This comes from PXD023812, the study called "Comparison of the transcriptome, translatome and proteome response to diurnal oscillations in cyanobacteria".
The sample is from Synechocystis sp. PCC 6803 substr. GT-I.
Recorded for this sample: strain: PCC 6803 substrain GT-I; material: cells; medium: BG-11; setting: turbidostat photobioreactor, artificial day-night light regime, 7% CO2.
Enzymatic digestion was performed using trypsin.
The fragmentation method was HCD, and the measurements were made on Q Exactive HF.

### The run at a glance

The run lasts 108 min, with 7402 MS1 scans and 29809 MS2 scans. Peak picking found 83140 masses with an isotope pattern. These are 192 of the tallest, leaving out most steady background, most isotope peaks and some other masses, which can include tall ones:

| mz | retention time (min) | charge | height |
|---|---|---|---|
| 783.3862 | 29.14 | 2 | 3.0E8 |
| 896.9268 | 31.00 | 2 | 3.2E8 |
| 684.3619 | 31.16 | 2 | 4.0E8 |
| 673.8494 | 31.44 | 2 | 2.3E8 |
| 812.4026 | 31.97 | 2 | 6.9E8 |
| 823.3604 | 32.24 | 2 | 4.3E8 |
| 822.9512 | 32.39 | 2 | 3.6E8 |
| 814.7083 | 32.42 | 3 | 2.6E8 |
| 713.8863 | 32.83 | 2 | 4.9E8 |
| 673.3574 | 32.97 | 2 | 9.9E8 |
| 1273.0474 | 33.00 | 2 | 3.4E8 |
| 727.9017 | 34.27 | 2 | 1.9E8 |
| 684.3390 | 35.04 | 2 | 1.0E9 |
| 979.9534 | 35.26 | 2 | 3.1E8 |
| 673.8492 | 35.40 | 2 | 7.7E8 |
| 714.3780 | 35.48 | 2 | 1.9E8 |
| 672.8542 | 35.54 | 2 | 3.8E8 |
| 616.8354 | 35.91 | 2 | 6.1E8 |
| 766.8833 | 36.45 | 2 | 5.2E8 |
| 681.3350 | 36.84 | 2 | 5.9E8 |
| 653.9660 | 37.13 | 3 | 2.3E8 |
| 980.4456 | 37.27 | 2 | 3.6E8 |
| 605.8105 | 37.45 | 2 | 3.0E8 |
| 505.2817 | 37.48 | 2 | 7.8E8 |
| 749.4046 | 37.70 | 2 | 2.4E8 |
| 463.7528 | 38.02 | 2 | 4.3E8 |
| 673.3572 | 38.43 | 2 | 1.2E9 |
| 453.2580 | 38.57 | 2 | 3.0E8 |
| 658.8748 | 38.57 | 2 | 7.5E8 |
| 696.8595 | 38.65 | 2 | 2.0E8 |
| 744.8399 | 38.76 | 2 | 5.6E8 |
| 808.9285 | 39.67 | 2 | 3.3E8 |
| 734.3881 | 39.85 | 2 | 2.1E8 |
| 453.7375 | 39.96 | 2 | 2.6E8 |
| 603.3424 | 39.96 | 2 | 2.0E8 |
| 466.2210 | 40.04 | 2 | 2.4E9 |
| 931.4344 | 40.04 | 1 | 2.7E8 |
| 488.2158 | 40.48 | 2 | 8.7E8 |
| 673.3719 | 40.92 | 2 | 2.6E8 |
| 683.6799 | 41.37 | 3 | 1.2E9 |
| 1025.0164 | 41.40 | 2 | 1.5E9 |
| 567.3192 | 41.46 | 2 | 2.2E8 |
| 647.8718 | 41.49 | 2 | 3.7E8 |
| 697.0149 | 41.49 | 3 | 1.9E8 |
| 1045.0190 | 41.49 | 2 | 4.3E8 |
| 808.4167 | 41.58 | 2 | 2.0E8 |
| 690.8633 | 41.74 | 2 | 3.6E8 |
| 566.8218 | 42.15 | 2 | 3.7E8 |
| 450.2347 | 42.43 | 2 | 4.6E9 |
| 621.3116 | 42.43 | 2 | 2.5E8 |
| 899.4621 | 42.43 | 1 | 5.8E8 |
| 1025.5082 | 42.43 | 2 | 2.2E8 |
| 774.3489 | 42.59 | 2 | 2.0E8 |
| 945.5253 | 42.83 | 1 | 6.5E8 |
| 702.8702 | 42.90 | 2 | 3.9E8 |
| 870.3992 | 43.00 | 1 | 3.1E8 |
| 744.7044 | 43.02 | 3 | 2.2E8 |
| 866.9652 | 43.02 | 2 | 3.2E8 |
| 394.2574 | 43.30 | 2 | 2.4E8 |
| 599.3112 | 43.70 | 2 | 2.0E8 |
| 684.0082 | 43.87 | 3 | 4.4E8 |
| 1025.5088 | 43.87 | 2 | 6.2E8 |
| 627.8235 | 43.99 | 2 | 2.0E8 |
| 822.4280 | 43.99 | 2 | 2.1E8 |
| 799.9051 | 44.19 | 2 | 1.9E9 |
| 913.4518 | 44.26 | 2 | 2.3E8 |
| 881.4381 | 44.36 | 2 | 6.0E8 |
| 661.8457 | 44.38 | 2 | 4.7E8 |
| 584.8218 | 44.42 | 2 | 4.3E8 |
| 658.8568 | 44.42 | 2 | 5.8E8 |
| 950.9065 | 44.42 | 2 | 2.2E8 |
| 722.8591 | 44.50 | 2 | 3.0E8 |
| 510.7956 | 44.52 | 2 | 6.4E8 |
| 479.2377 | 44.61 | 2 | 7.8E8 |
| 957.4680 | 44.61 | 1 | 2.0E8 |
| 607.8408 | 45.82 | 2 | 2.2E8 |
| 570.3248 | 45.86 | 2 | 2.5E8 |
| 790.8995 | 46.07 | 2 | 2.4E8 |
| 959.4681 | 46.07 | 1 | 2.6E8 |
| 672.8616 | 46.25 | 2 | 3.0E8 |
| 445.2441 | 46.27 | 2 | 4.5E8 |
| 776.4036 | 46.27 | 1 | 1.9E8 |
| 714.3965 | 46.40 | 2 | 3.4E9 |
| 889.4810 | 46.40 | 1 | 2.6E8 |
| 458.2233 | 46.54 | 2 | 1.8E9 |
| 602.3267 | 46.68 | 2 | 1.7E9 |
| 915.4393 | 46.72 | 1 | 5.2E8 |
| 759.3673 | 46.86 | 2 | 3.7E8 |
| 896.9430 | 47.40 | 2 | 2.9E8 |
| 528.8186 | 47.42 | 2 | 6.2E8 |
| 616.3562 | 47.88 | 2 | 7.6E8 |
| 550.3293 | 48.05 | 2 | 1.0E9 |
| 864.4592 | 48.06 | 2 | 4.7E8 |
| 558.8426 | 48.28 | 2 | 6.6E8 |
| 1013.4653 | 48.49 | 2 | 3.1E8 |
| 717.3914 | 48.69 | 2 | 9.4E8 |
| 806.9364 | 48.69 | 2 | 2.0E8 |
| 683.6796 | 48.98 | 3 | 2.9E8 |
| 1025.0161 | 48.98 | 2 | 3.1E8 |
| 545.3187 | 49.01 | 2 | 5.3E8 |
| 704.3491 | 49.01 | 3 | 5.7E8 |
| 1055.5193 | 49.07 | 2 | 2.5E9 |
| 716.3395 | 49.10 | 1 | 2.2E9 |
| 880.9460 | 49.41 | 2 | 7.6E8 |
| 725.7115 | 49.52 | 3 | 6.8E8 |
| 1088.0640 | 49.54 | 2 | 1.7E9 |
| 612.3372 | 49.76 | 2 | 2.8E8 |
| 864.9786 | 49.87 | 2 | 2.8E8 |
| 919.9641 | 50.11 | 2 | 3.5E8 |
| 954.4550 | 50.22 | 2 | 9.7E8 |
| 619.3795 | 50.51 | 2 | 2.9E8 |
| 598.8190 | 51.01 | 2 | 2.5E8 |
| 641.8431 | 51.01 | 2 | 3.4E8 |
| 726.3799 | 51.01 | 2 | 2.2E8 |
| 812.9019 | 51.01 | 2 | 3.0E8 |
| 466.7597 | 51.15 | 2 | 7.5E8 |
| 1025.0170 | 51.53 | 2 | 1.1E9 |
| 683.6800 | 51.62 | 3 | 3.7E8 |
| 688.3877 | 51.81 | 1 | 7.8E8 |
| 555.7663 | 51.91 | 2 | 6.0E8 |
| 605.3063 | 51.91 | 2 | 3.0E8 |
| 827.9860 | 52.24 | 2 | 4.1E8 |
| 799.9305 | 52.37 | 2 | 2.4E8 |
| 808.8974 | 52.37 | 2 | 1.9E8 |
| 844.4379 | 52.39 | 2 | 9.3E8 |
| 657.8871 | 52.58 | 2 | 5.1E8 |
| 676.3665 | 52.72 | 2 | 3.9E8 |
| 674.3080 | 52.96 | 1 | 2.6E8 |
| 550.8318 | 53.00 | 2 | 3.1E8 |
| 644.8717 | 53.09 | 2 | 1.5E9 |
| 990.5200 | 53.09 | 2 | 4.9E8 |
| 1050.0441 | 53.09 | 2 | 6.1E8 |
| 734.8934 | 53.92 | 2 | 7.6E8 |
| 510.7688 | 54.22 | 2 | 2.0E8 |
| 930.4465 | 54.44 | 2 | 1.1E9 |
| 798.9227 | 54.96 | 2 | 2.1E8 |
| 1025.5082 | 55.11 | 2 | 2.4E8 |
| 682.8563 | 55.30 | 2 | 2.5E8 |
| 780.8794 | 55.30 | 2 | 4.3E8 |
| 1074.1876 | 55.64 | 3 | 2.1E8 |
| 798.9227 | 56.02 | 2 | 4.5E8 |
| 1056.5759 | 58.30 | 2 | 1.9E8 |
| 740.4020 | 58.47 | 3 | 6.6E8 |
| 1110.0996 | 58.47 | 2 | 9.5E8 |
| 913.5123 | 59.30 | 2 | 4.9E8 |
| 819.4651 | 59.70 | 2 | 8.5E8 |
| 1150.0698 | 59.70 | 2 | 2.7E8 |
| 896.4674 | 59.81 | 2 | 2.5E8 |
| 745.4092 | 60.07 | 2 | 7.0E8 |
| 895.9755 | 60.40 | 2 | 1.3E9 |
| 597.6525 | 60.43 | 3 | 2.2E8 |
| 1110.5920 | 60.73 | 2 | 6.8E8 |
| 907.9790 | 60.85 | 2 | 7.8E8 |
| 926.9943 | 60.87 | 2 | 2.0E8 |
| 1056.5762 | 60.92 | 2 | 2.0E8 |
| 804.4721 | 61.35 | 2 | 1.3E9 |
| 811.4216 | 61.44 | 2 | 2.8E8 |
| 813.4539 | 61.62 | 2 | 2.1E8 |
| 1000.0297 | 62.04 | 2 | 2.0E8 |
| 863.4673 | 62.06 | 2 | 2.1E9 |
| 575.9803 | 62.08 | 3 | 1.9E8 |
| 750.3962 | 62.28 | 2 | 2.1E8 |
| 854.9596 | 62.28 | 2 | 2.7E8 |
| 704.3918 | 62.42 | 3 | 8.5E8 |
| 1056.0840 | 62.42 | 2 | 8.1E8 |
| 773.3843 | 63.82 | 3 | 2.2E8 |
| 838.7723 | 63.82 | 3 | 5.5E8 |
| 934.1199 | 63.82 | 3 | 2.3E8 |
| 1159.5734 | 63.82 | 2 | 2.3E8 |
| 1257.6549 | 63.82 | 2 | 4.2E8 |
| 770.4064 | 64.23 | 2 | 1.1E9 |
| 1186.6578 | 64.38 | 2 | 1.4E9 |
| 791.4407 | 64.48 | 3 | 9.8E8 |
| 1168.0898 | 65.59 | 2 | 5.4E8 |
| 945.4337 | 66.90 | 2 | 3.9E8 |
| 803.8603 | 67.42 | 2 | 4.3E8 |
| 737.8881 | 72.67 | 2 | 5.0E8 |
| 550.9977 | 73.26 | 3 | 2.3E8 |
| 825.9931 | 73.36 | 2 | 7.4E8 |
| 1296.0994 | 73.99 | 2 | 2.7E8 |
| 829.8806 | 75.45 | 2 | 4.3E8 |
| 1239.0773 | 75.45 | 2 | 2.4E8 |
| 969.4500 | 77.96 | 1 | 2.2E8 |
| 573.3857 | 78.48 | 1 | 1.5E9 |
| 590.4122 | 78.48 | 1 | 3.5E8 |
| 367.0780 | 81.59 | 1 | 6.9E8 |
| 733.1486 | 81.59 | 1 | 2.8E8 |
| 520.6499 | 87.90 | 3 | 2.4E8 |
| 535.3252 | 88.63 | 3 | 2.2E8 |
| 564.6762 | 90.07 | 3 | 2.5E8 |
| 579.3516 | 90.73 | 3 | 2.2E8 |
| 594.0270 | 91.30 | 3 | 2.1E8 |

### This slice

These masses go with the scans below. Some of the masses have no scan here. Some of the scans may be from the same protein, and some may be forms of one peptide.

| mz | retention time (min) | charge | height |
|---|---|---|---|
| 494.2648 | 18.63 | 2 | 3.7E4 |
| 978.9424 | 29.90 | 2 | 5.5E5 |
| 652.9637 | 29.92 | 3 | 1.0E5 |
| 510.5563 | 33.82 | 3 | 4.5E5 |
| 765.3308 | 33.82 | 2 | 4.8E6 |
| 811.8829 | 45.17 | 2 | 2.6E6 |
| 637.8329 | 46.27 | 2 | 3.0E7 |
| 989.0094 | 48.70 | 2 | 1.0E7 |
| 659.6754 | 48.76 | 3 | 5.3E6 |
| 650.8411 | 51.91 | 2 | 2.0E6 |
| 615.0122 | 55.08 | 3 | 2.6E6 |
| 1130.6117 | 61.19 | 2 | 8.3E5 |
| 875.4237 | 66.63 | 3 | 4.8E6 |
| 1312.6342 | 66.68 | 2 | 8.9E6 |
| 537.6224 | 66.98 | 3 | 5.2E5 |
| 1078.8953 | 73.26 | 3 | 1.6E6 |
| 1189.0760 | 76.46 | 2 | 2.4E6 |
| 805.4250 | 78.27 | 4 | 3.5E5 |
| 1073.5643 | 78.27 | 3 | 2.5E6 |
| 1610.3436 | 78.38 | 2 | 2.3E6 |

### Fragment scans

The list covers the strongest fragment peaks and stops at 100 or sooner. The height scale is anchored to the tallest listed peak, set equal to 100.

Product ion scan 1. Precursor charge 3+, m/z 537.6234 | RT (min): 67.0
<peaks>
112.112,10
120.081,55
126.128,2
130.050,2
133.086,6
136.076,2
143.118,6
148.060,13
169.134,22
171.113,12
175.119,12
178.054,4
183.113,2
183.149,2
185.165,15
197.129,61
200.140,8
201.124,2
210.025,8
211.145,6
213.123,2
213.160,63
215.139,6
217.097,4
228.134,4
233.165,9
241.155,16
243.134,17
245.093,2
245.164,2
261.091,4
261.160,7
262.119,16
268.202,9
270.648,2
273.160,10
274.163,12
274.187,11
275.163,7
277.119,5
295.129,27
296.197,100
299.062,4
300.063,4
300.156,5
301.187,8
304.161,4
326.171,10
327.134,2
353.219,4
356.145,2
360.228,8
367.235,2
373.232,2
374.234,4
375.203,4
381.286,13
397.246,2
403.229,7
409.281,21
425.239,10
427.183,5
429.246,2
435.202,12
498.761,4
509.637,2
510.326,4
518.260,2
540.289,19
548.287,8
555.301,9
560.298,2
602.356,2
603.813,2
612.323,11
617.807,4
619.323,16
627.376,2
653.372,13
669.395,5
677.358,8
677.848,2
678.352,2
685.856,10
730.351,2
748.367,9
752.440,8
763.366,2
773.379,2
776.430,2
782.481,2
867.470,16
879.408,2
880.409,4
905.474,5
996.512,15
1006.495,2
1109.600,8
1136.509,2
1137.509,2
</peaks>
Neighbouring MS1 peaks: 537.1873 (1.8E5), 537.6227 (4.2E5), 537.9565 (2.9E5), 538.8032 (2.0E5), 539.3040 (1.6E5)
Peaks accounted for:
mz,ion
175.119,y1 +R
274.187,y2 +V
403.229,y3 +E
540.289,y4 +H
270.648,y4++
653.372,y5 +L
752.440,y6 +V
867.470,y7 +D
996.512,y8 +E
498.761,y8++
1109.600,y9 +L
555.301,y9++
612.323,y10++ +N
685.856,y11++ +F
241.155,b2 +(+26)-TL
603.813,y10-NH3++
213.160,a2
360.228,a3
375.203,int LFN
120.081,imm F
Best hit: (+26)-TLFNLEDVLHEVR
Match confidence: likely

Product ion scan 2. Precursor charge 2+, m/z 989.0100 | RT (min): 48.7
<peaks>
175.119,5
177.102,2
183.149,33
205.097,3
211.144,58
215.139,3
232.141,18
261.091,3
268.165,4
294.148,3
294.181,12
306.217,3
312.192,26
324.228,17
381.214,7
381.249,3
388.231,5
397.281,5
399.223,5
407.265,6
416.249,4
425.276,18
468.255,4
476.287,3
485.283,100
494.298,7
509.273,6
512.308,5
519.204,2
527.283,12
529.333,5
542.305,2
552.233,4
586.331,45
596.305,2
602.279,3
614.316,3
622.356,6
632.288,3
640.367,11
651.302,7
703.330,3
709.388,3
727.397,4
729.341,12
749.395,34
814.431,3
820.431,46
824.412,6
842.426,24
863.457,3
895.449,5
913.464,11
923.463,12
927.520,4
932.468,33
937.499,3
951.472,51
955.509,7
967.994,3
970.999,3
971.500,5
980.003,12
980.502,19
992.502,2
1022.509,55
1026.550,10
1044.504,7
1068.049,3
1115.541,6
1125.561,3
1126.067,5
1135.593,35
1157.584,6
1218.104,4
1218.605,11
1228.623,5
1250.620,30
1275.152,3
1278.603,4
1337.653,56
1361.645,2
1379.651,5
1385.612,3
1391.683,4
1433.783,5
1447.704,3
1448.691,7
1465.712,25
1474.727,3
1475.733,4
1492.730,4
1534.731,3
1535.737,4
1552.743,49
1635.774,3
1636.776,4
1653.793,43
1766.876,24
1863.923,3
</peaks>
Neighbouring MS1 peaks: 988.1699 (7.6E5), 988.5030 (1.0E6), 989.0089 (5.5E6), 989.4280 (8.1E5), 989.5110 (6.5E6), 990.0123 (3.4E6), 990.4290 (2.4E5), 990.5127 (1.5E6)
Peaks accounted for:
mz,ion
175.119,y1 +R
232.141,y2 +G
388.231,y4 +GV
485.283,y5 +P
586.331,y6 +T
749.395,y7 +Y
820.431,y8 +A
951.472,y9 +M
1022.509,y10 +A
1135.593,y11 +L
1250.620,y12 +D
1337.653,y13 +S
1465.712,y14 +Q
1552.743,y15 +S
1653.793,y16 +T
1766.876,y17 +L
1863.923,y18 +P
932.468,y18++
211.144,b2 +IP
324.228,b3 +L
425.276,b4 +T
512.308,b5 +S
640.367,b6 +Q
727.397,b7 +S
842.426,b8 +D
955.509,b9 +L
1026.550,b10 +A
1157.584,b11 +M
1228.623,b12 +A
1391.683,b13 +Y
1492.730,b14 +T
468.255,y5-NH3
1447.704,y14-H2O
1448.691,y14-NH3
1534.731,y15-H2O
1635.774,y16-H2O
1636.776,y16-NH3
923.463,y18-H2O++
306.217,b3-H2O
407.265,b4-H2O
494.298,b5-H2O
622.356,b6-H2O
709.388,b7-H2O
824.412,b8-H2O
937.499,b9-H2O
1474.727,b14-H2O
183.149,a2
397.281,a4
814.431,a8
927.520,a9
980.003,prec-H2O++
980.502,prec-NH3++
215.139,int LT
294.181,int PLT-H2O
312.192,int PLT
399.223,int PLTS
527.283,int PLTSQ
614.316,int PLTSQS
1475.733,b14-H2O M+1
1535.737,y15-H2O M+1
Best hit: IPLTSQSDLAMAYTPGVGR
Match confidence: near certain

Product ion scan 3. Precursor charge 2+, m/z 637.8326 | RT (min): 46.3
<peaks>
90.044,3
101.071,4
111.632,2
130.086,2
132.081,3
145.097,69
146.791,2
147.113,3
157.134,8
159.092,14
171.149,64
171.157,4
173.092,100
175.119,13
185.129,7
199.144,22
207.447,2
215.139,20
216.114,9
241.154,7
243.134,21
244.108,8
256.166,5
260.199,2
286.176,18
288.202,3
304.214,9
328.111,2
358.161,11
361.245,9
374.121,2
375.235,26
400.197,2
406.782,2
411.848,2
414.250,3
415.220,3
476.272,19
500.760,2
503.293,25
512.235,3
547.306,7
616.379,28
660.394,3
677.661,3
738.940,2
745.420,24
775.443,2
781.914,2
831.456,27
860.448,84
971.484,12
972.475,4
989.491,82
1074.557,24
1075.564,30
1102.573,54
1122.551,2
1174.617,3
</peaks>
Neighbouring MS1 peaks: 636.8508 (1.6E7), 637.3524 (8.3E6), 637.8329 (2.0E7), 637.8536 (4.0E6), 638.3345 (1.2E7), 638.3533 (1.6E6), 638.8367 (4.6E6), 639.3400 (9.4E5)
Peaks accounted for:
mz,ion
175.119,y1 +R
288.202,y2 +L
375.235,y3 +S
503.293,y4 +Q
616.379,y5 +L
745.420,y6 +E
860.448,y7 +D
989.491,y8 +E
1102.573,y9 +L
173.092,b2 +TA
286.176,b3 +L
415.220,b4 +E
971.484,y8-H2O
512.235,b5-H2O
145.097,a2
157.134,int AL-CO
185.129,int AL
215.139,int LE-CO
243.134,int LE
358.161,int LED
374.121,int EDE
101.071,imm Q
Best hit: TALEDELQSLR
Match confidence: near certain

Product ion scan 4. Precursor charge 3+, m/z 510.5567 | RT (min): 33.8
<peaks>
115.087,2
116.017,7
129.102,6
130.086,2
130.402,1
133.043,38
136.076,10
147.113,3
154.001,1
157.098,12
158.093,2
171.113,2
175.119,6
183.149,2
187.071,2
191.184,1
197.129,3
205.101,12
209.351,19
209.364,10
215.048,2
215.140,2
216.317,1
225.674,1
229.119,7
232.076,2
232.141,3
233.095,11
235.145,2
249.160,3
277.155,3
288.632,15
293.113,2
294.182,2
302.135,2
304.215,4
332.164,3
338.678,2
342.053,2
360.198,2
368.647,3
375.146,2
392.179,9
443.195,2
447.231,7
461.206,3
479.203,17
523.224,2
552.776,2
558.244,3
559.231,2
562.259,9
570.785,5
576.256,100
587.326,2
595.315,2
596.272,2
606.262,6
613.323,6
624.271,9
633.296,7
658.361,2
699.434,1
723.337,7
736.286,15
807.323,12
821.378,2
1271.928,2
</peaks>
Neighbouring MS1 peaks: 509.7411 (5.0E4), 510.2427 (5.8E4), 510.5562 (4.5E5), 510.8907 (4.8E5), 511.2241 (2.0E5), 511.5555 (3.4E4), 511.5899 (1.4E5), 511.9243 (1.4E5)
Peaks accounted for:
mz,ion
175.119,y1 +R
232.141,y2 +G
479.203,y4 +SC(cam)
576.256,y5 +P
288.632,y5++
736.286,y6 +C(cam)
368.647,y6++
807.323,y7 +A
233.095,b2 +TM
332.164,b3 +V
461.206,b4 +E
624.271,b5 +Y
723.337,b6 +V
158.093,y1-NH3
375.146,y3-NH3
558.244,y5-H2O
559.231,y5-NH3
443.195,b4-H2O
606.262,b5-H2O
205.101,a2
596.272,a5
171.113,int VA
229.119,int VE
232.076,int AC(cam)
293.113,int EY
392.179,int VEY
523.224,int MVEY
133.043,imm C(cam)
136.076,imm Y
Best hit: TMVEYVAC(cam)PSC(cam)GR
Match confidence: near certain

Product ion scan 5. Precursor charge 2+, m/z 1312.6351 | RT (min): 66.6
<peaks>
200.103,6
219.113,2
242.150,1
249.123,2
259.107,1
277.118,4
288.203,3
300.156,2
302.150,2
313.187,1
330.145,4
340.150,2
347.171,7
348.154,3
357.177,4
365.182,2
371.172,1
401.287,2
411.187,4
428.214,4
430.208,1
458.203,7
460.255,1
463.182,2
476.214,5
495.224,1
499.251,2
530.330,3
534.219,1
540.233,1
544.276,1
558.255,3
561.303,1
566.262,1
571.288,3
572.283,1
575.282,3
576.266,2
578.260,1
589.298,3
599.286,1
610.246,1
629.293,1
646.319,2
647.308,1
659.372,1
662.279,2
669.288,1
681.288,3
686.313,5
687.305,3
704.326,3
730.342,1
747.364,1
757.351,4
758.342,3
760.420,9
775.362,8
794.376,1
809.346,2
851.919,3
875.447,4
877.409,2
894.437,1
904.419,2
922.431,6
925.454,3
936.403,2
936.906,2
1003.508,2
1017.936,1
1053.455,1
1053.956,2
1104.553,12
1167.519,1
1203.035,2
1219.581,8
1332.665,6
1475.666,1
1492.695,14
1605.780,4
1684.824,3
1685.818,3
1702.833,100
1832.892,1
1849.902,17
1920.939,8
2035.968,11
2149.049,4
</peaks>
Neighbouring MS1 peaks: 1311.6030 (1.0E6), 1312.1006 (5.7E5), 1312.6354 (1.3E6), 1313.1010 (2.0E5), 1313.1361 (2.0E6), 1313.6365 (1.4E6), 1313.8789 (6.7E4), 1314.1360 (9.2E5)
Peaks accounted for:
mz,ion
288.203,y2 +IR
401.287,y3 +I
530.330,y4 +E
659.372,y5 +E
760.420,y6 +T
875.447,y7 +D
1003.508,y8 +Q
1104.553,y9 +T
1219.581,y10 +D
1332.665,y11 +L
1492.695,y12 +C(cam)
1605.780,y13 +I
1702.833,y14 +P
851.919,y14++
1849.902,y15 +F
925.454,y15++
1920.939,y16 +A
2035.968,y17 +D
2149.049,y18 +L
277.118,b2 +EF
348.154,b3 +A
476.214,b4 +Q
589.298,b5 +L
704.326,b6 +D
775.362,b7 +A
922.431,b8 +F
1475.666,y12-NH3
1684.824,y14-H2O
1685.818,y14-NH3
259.107,b2-H2O
330.145,b3-H2O
458.203,b4-H2O
571.288,b5-H2O
686.313,b6-H2O
687.305,b6-NH3
757.351,b7-H2O
758.342,b7-NH3
904.419,b8-H2O
249.123,a2
561.303,a5
747.364,a7
894.437,a8
200.103,int AQ
219.113,int FA
242.150,int QL
300.156,int LDA
313.187,int AQL
347.171,int FAQ
357.177,int QLD
371.172,int PIC(cam)
428.214,int AQLD
460.255,int FAQL
599.286,int PIC(cam)LD
Best hit: EFAQLDAFPIC(cam)LDTQDTEEIIR
Match confidence: near certain

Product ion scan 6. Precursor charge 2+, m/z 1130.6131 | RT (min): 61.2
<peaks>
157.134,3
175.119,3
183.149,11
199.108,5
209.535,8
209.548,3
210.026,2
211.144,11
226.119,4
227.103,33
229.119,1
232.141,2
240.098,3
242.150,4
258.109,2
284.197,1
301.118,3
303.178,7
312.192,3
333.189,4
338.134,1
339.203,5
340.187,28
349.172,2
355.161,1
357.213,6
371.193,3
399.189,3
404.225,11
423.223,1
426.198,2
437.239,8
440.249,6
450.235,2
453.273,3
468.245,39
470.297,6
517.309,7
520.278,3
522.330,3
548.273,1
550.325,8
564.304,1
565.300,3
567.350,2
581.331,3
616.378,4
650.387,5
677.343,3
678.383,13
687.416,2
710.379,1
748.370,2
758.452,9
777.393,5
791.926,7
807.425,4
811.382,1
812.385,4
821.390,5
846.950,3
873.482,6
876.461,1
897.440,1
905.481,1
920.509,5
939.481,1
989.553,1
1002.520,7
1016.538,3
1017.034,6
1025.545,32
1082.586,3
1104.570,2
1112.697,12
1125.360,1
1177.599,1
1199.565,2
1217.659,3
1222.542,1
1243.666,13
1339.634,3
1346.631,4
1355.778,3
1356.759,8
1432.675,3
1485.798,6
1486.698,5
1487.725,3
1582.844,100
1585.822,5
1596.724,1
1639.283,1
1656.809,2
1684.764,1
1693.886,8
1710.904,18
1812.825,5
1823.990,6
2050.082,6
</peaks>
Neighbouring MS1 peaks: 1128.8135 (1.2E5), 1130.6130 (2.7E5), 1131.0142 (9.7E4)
Peaks accounted for:
mz,ion
175.119,y1 +R
232.141,y2 +G
333.189,y3 +T
404.225,y4 +A
517.309,y5 +I
616.378,y6 +V
687.416,y7 +A
758.452,y8 +A
873.482,y9 +D
1002.520,y10 +E
1243.666,y12 +IQ
1356.759,y13 +L
1485.798,y14 +E
1582.844,y15 +P
791.926,y15++
1710.904,y16 +Q
1823.990,y17 +I
2050.082,y19 +PE
1025.545,y19++
211.144,b2 +PI
437.239,b4 +PE
550.325,b5 +I
678.383,b6 +Q
1693.886,y16-NH3
846.950,y16-H2O++
1016.538,y19-H2O++
1017.034,y19-NH3++
183.149,a2
522.330,a5
650.387,a6
199.108,int PE-CO
226.119,int QP
227.103,int PE
240.098,int QE-H2O
242.150,int IQ
258.109,int QE
284.197,int AVI
339.203,int IQP
340.187,int IPE
355.161,int QPE
371.193,int EIQ
453.273,int IPEI
468.245,int PEIQ
565.300,int PEIQP
581.331,int PELIQ
Best hit: PIPEIQPELIQEDAAVIATGR
Match confidence: near certain

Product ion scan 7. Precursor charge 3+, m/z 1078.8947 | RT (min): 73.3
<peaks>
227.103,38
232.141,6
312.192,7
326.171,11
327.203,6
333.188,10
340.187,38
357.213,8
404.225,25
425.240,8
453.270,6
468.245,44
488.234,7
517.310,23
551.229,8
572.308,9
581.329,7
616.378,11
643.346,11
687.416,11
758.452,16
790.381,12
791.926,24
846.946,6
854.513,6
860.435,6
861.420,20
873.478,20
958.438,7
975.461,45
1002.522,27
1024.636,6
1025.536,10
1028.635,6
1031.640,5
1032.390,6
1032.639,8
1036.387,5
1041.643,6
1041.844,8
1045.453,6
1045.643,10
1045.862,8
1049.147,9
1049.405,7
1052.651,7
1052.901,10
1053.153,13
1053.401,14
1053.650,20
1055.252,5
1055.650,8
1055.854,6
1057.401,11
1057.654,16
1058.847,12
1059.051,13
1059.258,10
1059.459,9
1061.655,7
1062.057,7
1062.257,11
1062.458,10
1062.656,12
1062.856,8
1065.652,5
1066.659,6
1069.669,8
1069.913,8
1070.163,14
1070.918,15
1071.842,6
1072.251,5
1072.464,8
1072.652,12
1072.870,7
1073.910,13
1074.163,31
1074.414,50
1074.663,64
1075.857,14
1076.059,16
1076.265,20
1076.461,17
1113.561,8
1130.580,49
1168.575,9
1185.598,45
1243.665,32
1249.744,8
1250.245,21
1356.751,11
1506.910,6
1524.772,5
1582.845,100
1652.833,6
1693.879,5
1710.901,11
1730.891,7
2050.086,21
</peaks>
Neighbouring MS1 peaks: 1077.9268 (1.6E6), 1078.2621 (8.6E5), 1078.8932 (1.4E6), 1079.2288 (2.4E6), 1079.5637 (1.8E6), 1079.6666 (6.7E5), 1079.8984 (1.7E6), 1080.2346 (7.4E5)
Relative to scan 6, this peptide measures about 974.45 Da heavier. Shared peaks include that scan's y10, y12, y13, y15, y15++, y16, y19 and y19++. Moved by the same mass: scan 6's b2 to 1185.598 (b11 here), b5 to 1524.772 (b14 here), b6 to 1652.833 (b15 here).
Peaks accounted for:
mz,ion
232.141,y2 +GR
333.188,y3 +T
404.225,y4 +A
517.310,y5 +I
616.378,y6 +V
687.416,y7 +A
758.452,y8 +A
873.478,y9 +D
1002.522,y10 +E
1130.580,y11 +Q
1243.665,y12 +I
1356.751,y13 +L
1582.845,y15 +PE
791.926,y15++
1710.901,y16 +Q
2050.086,y19 +PEI
1025.536,y19++
326.171,b3 +DPI
425.240,b4 +V
572.308,b5 +F
643.346,b6 +A
790.381,b7 +M(ox)
861.420,b8 +A
975.461,b9 +N
1185.598,b11 +PI
1524.772,b14 +PEI
1652.833,b15 +Q
1113.561,y11-NH3
1693.879,y16-NH3
846.946,y16-H2O++
958.438,b9-NH3
1168.575,b11-NH3
227.103,int PE
340.187,int IPE
453.270,int IPEI
468.245,int PEIQ
581.329,int PELIQ
Best hit: DPIVFAM(ox)ANPIPEIQPELIQEDAAVIATGR
Match confidence: near certain

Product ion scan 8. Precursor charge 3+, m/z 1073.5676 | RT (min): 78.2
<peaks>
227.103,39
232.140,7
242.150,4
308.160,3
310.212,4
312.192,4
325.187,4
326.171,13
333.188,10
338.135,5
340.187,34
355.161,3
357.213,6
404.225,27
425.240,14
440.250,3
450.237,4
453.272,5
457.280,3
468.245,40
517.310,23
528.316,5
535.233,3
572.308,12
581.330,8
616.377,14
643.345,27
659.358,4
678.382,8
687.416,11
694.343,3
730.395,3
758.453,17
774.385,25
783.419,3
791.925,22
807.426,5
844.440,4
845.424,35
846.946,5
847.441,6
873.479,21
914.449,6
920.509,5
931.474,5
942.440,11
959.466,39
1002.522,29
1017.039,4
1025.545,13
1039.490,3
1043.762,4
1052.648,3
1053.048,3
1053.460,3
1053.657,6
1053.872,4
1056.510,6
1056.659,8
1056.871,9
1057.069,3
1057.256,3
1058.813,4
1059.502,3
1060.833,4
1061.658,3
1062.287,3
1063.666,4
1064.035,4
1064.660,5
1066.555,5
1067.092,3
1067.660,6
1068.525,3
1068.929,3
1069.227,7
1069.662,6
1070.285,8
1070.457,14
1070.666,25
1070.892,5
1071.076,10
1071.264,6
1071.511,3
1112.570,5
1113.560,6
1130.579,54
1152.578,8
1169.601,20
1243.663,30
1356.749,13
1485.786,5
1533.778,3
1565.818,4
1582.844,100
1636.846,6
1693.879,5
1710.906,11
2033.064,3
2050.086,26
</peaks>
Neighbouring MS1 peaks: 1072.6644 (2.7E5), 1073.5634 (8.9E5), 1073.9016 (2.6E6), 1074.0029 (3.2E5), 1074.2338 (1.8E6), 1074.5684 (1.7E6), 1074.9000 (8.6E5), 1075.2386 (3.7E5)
Relative to scan 7, the neutral mass is about 15.98 Da lighter. The peaks in common include scan 7's y11, y12, y13, y15, y15++, y16, y19 and y19++. Shifted by that mass: that scan's b7 to 774.385, b8 to 845.424, b9 to 959.466, b11 to 1169.601, b15 to 1636.846.
Peaks accounted for:
mz,ion
232.140,y2 +GR
333.188,y3 +T
404.225,y4 +A
517.310,y5 +I
616.377,y6 +V
687.416,y7 +A
758.453,y8 +A
873.479,y9 +D
1002.522,y10 +E
1130.579,y11 +Q
1243.663,y12 +I
1356.749,y13 +L
1485.786,y14 +E
1582.844,y15 +P
791.925,y15++
1710.906,y16 +Q
2050.086,y19 +PEI
1025.545,y19++
326.171,b3 +DPI
425.240,b4 +V
572.308,b5 +F
643.345,b6 +A
774.385,b7 +M
845.424,b8 +A
959.466,b9 +N
1056.510,b10 +P
1169.601,b11 +I
1636.846,b15
1112.570,y11-H2O
1113.560,y11-NH3
1565.818,y15-NH3
783.419,y15-NH3++
1693.879,y16-NH3
846.946,y16-H2O++
847.441,y16-NH3++
2033.064,y19-NH3
1017.039,y19-NH3++
308.160,b3-H2O
942.440,b9-NH3
1039.490,b10-NH3
1152.578,b11-NH3
931.474,a9
227.103,int PE
242.150,int IQ
310.212,int PIV
325.187,int NPI
340.187,int IPE
355.161,int QPE
453.272,int IPEI
457.280,int PIVF
468.245,int PEIQ
528.316,int PIVFA
581.330,int PELIQ
659.358,int PIVFAM
678.382,int PIPEIQ
694.343,int PEIQPE
Best hit: DPIVFAMANPIPEIQPELIQEDAAVIATGR
Match confidence: near certain

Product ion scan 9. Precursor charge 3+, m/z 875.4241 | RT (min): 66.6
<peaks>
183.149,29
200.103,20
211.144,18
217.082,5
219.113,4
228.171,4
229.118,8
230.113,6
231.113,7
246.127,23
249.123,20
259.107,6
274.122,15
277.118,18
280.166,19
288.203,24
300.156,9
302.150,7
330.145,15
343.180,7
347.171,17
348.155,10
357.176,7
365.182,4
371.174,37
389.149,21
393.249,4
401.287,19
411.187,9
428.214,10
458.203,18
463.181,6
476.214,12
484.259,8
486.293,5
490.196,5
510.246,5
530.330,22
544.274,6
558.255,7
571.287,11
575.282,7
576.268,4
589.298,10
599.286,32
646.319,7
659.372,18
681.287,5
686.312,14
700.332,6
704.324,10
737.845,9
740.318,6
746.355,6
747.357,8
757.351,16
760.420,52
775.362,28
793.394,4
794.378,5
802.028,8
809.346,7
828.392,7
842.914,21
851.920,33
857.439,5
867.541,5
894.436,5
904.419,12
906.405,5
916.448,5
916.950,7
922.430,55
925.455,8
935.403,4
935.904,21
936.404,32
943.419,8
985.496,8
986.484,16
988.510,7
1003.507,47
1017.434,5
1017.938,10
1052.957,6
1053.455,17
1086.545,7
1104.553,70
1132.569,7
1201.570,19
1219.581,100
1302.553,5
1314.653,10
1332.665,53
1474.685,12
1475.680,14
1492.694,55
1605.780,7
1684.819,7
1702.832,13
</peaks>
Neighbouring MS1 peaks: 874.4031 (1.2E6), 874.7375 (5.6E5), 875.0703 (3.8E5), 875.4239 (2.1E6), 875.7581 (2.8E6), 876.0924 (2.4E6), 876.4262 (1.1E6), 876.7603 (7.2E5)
The same neutral mass as scan 5, at another charge and at about the same time. Shared peaks include that scan's y9, y10, y11, y12, y13, y14, y14++ and y15++.
Peaks accounted for:
mz,ion
288.203,y2 +IR
401.287,y3 +I
530.330,y4 +E
659.372,y5 +E
760.420,y6 +T
1003.507,y8 +QD
1104.553,y9 +T
1219.581,y10 +D
1332.665,y11 +L
1492.694,y12 +C(cam)
1605.780,y13 +I
1702.832,y14 +P
851.920,y14++
925.455,y15++ +F
277.118,b2 +EF
348.155,b3 +A
476.214,b4 +Q
589.298,b5 +L
704.324,b6 +D
775.362,b7 +A
922.430,b8 +F
1132.569,b10 +PI
857.439,y7-H2O
985.496,y8-H2O
986.484,y8-NH3
1086.545,y9-H2O
1201.570,y10-H2O
1314.653,y11-H2O
1474.685,y12-H2O
1475.680,y12-NH3
737.845,y12-H2O++
1684.819,y14-H2O
842.914,y14-H2O++
916.448,y15-H2O++
259.107,b2-H2O
330.145,b3-H2O
458.203,b4-H2O
571.287,b5-H2O
686.312,b6-H2O
757.351,b7-H2O
904.419,b8-H2O
249.123,a2
894.436,a8
183.149,int PI-CO
200.103,int AQ
211.144,int PI
217.082,int DT
219.113,int FA
229.118,int LD
230.113,int TQ
246.127,int IC(cam)-CO
274.122,int IC(cam)
300.156,int LDA
347.171,int FAQ
357.176,int QLD
371.174,int PIC(cam)
389.149,int C(cam)LD
428.214,int AQLD
484.259,int PIC(cam)L
490.196,int C(cam)LDT
599.286,int PIC(cam)LD
700.332,int PIC(cam)LDT
916.950,y15-H2O++ M+1
Best hit: EFAQLDAFPIC(cam)LDTQDTEEIIR
Match confidence: near certain

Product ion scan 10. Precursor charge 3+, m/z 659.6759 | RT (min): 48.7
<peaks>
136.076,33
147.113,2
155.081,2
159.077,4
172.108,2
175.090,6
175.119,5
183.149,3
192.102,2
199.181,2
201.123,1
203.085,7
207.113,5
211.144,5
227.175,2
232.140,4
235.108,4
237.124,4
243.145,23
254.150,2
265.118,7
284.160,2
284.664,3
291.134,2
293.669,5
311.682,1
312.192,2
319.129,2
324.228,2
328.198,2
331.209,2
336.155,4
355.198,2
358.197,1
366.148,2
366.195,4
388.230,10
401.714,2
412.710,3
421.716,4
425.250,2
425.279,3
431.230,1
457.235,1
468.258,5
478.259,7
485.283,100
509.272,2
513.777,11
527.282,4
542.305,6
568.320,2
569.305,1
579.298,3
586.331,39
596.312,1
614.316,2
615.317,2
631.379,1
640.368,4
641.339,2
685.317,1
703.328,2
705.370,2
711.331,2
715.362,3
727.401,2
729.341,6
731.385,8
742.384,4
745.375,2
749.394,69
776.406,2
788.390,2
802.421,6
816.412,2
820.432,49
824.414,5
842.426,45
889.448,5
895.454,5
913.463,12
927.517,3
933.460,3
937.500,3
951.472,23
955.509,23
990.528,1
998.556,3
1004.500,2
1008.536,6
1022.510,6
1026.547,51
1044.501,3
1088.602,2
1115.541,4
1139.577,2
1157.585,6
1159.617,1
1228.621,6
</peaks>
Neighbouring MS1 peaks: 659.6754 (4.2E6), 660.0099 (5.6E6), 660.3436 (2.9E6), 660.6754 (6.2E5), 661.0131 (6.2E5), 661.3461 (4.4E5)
Same neutral mass as scan 2, at another charge and at about the same time. The peaks in common include scan 2's y2, y4, y5, y6, y7, y8, y9 and y10.
Peaks accounted for:
mz,ion
175.119,y1 +R
232.140,y2 +G
331.209,y3 +V
388.230,y4 +G
485.283,y5 +P
243.145,y5++
586.331,y6 +T
293.669,y6++
749.394,y7 +Y
820.432,y8 +A
951.472,y9 +M
1022.510,y10 +A
211.144,b2 +IP
324.228,b3 +L
425.279,b4 +T
640.368,b6 +SQ
727.401,b7 +S
842.426,b8 +D
955.509,b9 +L
1026.547,b10 +A
1157.585,b11 +M
1228.621,b12 +A
468.258,y5-NH3
568.320,y6-H2O
569.305,y6-NH3
284.664,y6-H2O++
731.385,y7-H2O
366.195,y7-H2O++
802.421,y8-H2O
401.714,y8-H2O++
933.460,y9-H2O
1004.500,y10-H2O
824.414,b8-H2O
937.500,b9-H2O
1008.536,b10-H2O
1139.577,b11-H2O
183.149,a2
927.517,a9
998.556,a10
155.081,int PG
175.090,int AM-CO
203.085,int AM
207.113,int AY-CO
235.108,int AY
237.124,int YT-CO
254.150,int PGV
265.118,int YT
312.192,int PLT
336.155,int AYT
355.198,int TPGV
366.148,int MAY
527.282,int PLTSQ
614.316,int PLTSQS
136.076,imm Y
Best hit: IPLTSQSDLAMAYTPGVGR
Match confidence: near certain

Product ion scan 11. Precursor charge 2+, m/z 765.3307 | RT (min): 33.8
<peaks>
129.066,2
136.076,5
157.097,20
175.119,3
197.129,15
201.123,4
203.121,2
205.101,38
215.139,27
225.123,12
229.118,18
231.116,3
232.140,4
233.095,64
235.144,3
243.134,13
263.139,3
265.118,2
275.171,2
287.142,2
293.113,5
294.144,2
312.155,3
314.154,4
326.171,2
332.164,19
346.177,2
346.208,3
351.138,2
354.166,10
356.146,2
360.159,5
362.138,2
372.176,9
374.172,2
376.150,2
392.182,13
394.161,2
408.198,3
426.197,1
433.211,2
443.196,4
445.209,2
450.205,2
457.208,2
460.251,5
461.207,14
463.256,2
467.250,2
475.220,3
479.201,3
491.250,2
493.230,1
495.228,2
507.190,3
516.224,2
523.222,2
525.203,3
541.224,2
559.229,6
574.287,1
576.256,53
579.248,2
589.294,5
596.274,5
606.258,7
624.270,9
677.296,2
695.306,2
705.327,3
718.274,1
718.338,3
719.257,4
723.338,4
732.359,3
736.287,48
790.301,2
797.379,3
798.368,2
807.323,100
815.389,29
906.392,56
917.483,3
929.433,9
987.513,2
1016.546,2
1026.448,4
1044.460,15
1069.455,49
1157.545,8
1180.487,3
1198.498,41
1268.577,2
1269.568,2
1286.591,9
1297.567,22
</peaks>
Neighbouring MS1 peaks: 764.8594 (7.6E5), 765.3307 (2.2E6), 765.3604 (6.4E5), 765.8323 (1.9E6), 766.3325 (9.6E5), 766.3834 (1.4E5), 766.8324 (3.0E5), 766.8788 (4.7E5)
Same neutral mass as scan 4, at another charge and at about the same time. Shared peaks include that scan's b5, b6, y1, y2, y4, y5, y6 and y7.
Peaks accounted for:
mz,ion
175.119,y1 +R
232.140,y2 +G
479.201,y4 +SC(cam)
576.256,y5 +P
736.287,y6 +C(cam)
807.323,y7 +A
906.392,y8 +V
1069.455,y9 +Y
1198.498,y10 +E
1297.567,y11 +V
233.095,b2 +TM
332.164,b3 +V
461.207,b4 +E
624.270,b5 +Y
723.338,b6 +V
559.229,y5-NH3
718.274,y6-H2O
719.257,y6-NH3
790.301,y7-NH3
1180.487,y10-H2O
314.154,b3-H2O
443.196,b4-H2O
606.258,b5-H2O
705.327,b6-H2O
205.101,a2
433.211,a4
596.274,a5
201.123,int VE-CO
203.121,int MV-CO
229.118,int VE
231.116,int MV
235.144,int YV-CO
263.139,int YV
265.118,int EY-CO
293.113,int EY
360.159,int MVE
374.172,int VEY-H2O
392.182,int VEY
491.250,int VEYV
523.222,int MVEY
136.076,imm Y
Best hit: TMVEYVAC(cam)PSC(cam)GR
Match confidence: near certain

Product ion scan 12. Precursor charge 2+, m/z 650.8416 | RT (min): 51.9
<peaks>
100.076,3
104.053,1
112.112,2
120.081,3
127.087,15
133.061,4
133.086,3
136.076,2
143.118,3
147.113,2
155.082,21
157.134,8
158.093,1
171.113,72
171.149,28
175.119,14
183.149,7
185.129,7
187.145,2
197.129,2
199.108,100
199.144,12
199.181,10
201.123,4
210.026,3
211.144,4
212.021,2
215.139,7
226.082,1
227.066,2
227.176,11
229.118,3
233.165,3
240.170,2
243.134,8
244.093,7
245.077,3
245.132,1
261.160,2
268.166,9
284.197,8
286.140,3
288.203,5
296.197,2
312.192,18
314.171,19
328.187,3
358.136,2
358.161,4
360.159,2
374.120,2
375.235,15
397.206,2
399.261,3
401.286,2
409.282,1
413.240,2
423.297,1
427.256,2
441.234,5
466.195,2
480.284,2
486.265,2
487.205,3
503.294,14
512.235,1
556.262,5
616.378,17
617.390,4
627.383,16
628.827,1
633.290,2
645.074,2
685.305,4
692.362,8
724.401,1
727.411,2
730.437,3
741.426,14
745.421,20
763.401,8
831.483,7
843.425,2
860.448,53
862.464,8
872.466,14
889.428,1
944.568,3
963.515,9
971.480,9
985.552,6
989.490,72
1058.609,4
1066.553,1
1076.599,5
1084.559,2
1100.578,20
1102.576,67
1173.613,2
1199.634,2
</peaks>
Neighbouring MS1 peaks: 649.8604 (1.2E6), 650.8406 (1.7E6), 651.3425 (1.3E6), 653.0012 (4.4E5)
Against scan 3, the neutral mass is about 26.02 Da heavier. Recurring here: that scan's y2, y3, y4, y5, y6, y7, y8 and y9. Shifted by that mass: that scan's b2 to 199.108, b3 to 312.192, b4 to 441.234.
Peaks accounted for:
mz,ion
175.119,y1 +R
288.203,y2 +L
375.235,y3 +S
503.294,y4 +Q
616.378,y5 +L
745.421,y6 +E
860.448,y7 +D
989.490,y8 +E
1102.576,y9 +L
1173.613,y10 +A
199.108,b2 +(+26)-TA
312.192,b3 +L
441.234,b4 +E
556.262,b5 +D
685.305,b6 +E
158.093,y1-NH3
486.265,y4-NH3
727.411,y6-H2O
843.425,y7-NH3
971.480,y8-H2O
1084.559,y9-H2O
100.076,a1
171.113,a2
284.197,a3
413.240,a4
157.134,int AL-CO
185.129,int AL
201.123,int SL
215.139,int LE-CO
227.066,int ED-H2O
243.134,int LE
245.077,int ED
314.171,int ALE
358.161,int LED
374.120,int EDE
487.205,int LEDE
Best hit: (+26)-TALEDELQSLR
Match confidence: very likely

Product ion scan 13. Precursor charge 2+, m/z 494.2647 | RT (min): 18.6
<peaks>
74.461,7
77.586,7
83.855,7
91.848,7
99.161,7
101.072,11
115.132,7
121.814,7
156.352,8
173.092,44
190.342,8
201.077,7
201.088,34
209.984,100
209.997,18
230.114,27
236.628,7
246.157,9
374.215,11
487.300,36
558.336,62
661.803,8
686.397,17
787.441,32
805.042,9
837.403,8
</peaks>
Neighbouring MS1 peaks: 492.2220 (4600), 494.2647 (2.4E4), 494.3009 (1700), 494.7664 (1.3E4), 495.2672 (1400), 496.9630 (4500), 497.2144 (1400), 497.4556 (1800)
Peaks accounted for:
mz,ion
246.157,y2 +AR
374.215,y3 +Q
487.300,y4 +L
558.336,y5 +A
686.397,y6 +Q
787.441,y7 +T
201.088,b2 +AE
173.092,a2
230.114,int TQ
101.072,imm Q
Best hit: AETQALQAR
Match confidence: near certain

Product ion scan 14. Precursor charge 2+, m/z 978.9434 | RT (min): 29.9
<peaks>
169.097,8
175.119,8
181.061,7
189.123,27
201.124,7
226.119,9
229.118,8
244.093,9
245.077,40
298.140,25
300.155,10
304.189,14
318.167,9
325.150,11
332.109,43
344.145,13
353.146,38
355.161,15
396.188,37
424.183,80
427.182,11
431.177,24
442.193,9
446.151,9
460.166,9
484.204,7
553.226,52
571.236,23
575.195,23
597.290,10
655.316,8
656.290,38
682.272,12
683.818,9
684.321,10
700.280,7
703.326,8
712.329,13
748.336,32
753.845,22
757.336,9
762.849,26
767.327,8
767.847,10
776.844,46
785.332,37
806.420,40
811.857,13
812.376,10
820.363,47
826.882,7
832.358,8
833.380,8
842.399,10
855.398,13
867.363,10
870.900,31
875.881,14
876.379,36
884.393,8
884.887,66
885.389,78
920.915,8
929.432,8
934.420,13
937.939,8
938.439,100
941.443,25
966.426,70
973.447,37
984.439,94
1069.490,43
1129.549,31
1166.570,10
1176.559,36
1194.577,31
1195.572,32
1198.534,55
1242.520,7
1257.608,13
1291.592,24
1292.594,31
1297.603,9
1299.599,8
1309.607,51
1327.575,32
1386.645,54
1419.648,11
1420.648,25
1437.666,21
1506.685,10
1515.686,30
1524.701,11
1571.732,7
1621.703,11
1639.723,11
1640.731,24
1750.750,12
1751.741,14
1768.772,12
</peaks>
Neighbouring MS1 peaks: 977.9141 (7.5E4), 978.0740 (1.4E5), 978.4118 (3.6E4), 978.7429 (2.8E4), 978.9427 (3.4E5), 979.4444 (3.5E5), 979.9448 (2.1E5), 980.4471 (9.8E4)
Peaks accounted for:
mz,ion
189.123,y2 +VA
318.167,y3 +E
973.447,y9
1129.549,y10 +R
1257.608,y11 +Q
1386.645,y12 +E
1515.686,y13 +E
842.399,y15++ +PA
870.900,y16++ +G
442.193,b5
571.236,b6 +E
700.280,b7 +E
984.439,b9 +QR
1194.577,b11 +PL
1309.607,b12 +D
1437.666,b13 +Q
1524.701,b14 +S
762.849,b14++
1639.723,b15 +D
820.363,b15++
1768.772,b16 +E
884.887,b16++
934.420,b17++ +V
300.155,y3-H2O
833.380,y15-H2O++
353.146,b4-H2O
424.183,b5-H2O
553.226,b6-H2O
682.272,b7-H2O
966.426,b9-H2O
484.204,b9-NH3++
1176.559,b11-H2O
1291.592,b12-H2O
1419.648,b13-H2O
1420.648,b13-NH3
1506.685,b14-H2O
753.845,b14-H2O++
1621.703,b15-H2O
811.857,b15-NH3++
1750.750,b16-H2O
1751.741,b16-NH3
875.881,b16-H2O++
169.097,int PA
201.124,int LD-CO
226.119,int GPA
229.118,int LD
244.093,int DQ
245.077,int DE
298.140,int PAE
332.109,int SDE
344.145,int DEV
355.161,int GPAE
427.182,int PAEE
431.177,int SDEV
446.151,int DQSD
460.166,int QSDE
656.290,int PLDQSD
885.389,b16++ M+1
1195.572,b11 M+1
1292.594,b12-H2O M+1
Best hit: ESGPAEEQRPLDQSDEVA
Match confidence: near certain

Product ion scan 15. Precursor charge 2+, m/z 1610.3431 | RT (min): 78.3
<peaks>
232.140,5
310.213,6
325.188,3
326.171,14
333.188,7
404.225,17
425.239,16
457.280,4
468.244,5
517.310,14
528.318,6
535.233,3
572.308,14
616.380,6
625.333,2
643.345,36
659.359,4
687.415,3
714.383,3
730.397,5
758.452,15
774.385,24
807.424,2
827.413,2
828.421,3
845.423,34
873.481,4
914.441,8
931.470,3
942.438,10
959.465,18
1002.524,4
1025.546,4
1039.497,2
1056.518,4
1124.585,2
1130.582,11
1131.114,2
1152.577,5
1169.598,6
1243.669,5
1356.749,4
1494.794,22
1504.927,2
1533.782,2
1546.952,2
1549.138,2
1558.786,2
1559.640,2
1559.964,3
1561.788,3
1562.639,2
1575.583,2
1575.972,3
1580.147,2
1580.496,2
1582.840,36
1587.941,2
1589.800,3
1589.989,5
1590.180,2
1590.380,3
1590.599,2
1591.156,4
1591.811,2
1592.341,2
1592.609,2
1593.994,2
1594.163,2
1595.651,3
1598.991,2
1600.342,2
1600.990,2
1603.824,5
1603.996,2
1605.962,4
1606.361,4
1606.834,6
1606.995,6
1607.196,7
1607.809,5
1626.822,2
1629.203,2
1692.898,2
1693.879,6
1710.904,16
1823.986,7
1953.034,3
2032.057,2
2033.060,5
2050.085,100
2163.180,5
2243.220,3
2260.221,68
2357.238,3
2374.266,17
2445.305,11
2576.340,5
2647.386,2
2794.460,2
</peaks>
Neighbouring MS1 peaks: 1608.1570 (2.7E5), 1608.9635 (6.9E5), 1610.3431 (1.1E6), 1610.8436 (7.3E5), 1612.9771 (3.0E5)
Peaks accounted for:
mz,ion
232.140,y2 +GR
333.188,y3 +T
404.225,y4 +A
517.310,y5 +I
616.380,y6 +V
687.415,y7 +A
758.452,y8 +A
873.481,y9 +D
1002.524,y10 +E
1130.582,y11 +Q
1243.669,y12 +I
1356.749,y13 +L
1582.840,y15 +PE
1710.904,y16 +Q
1823.986,y17 +I
1953.034,y18 +E
2050.085,y19 +P
1025.546,y19++
2163.180,y20 +I
2260.221,y21 +P
2374.266,y22 +N
2445.305,y23 +A
2576.340,y24 +M
2647.386,y25 +A
2794.460,y26 +F
326.171,b3 +DPI
425.239,b4 +V
572.308,b5 +F
643.345,b6 +A
774.385,b7 +M
845.423,b8 +A
959.465,b9 +N
1056.518,b10 +P
1169.598,b11 +I
1692.898,y16-H2O
1693.879,y16-NH3
2032.057,y19-H2O
2033.060,y19-NH3
2357.238,y22-NH3
1494.794,y28-H2O++
625.333,b6-H2O
827.413,b8-H2O
942.438,b9-NH3
1039.497,b10-NH3
1152.577,b11-NH3
931.470,a9
310.213,int PIV
325.188,int NPI
457.280,int PIVF
468.244,int PEIQ
528.318,int PIVFA
659.359,int PIVFAM
828.421,b8-H2O M+1
Best hit: DPIVFAMANPIPEIQPELIQEDAAVIATGR as its M+1 isotope
Match confidence: near certain

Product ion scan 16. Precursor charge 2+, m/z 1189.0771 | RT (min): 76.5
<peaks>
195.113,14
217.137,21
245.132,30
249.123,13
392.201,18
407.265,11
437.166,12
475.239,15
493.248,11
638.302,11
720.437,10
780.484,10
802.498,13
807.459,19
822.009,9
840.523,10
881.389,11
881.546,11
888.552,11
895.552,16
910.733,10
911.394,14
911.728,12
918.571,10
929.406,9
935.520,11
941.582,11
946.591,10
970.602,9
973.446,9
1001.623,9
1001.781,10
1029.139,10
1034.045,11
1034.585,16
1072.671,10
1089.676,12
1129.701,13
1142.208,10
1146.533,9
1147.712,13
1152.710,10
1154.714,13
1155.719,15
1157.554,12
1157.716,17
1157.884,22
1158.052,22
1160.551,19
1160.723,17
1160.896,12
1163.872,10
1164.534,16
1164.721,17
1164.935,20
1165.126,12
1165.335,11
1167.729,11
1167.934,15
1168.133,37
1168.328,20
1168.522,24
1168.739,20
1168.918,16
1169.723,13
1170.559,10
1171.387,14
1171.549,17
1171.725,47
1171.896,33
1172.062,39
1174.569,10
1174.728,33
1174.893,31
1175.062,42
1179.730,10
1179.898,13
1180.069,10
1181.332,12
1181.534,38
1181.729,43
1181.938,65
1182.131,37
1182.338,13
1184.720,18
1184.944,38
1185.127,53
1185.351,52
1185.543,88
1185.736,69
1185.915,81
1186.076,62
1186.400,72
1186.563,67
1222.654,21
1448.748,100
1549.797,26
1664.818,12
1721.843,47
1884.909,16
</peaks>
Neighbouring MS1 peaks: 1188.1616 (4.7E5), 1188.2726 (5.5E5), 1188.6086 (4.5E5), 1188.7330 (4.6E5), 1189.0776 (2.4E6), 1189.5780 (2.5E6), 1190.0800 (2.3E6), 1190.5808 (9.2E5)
Peaks accounted for:
mz,ion
407.265,y3 +FIK
720.437,y6 +ALE
807.459,y7 +S
935.520,y8 +Q
1034.585,y9 +V
1222.654,y11 +GM
1448.748,y13 +PE
1549.797,y14 +T
1664.818,y15 +D
1721.843,y16 +G
1884.909,y17 +Y
245.132,b2 +ML
392.201,b3 +F
493.248,b4 +T
929.406,b8
475.239,b4-H2O
638.302,b5-H2O
911.394,b8-H2O
217.137,a2
1180.069,prec-H2O++
Best hit: MLFTYGDTPEGMVQSALEFIK
Match confidence: near certain

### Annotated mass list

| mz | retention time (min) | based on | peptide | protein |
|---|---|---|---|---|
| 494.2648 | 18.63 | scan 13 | AETQALQAR | Sll1665 protein (P72805) |
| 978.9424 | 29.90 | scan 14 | ESGPAEEQRPLDQSDEVA | Sll1665 protein (P72805) |
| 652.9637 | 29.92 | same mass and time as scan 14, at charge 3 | ESGPAEEQRPLDQSDEVA | Sll1665 protein (P72805) |
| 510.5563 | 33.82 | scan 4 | TMVEYVAC(cam)PSC(cam)GR | ispG |
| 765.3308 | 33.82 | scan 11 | TMVEYVAC(cam)PSC(cam)GR | ispG |
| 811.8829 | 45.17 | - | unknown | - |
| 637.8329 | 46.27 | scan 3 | TALEDELQSLR | Sll1665 protein (P72805) |
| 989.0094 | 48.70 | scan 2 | IPLTSQSDLAMAYTPGVGR | Malic enzyme (P72661) |
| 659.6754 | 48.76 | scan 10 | IPLTSQSDLAMAYTPGVGR | Malic enzyme (P72661) |
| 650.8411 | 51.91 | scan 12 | (+26)-TALEDELQSLR | Sll1665 protein (P72805) |
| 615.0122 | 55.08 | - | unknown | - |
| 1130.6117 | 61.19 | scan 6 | PIPEIQPELIQEDAAVIATGR | Malic enzyme (P72661) |
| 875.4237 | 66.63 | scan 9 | EFAQLDAFPIC(cam)LDTQDTEEIIR | Malic enzyme (P72661) |
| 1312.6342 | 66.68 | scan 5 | EFAQLDAFPIC(cam)LDTQDTEEIIR | Malic enzyme (P72661) |
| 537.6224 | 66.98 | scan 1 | (+26)-TLFNLEDVLHEVR (uncertain) | ispG, if the peptide is right |
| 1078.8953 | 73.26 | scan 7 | DPIVFAM(ox)ANPIPEIQPELIQEDAAVIATGR | Malic enzyme (P72661) |
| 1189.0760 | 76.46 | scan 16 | MLFTYGDTPEGMVQSALEFIK | ispG |
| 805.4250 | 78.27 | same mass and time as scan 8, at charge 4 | DPIVFAMANPIPEIQPELIQEDAAVIATGR | Malic enzyme (P72661) |
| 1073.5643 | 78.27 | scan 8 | DPIVFAMANPIPEIQPELIQEDAAVIATGR | Malic enzyme (P72661) |
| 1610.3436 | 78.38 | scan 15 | DPIVFAMANPIPEIQPELIQEDAAVIATGR as its M+1 isotope | Malic enzyme (P72661) |

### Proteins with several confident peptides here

- Scans 2, 5, 6, 7, 8, 9, 10 and 15: 4 peptides of Malic enzyme (me, P72661). These scans cover residues 103-121, 176-197 and 351-380 of its 463 residues.
- Scans 3, 12, 13 and 14: 3 peptides of Sll1665 protein (sll1665, P72805). These scans cover residues 62-70 and 101-129 of its 589 residues.
- Scans 4, 11 and 16: 2 peptides of 4-hydroxy-3-methylbut-2-en-1-yl diphosphate synthase (ferredoxin) (ispG, P73672). These scans cover residues 183-203 and 305-317 of its 403 residues. Scan 1 may belong here too.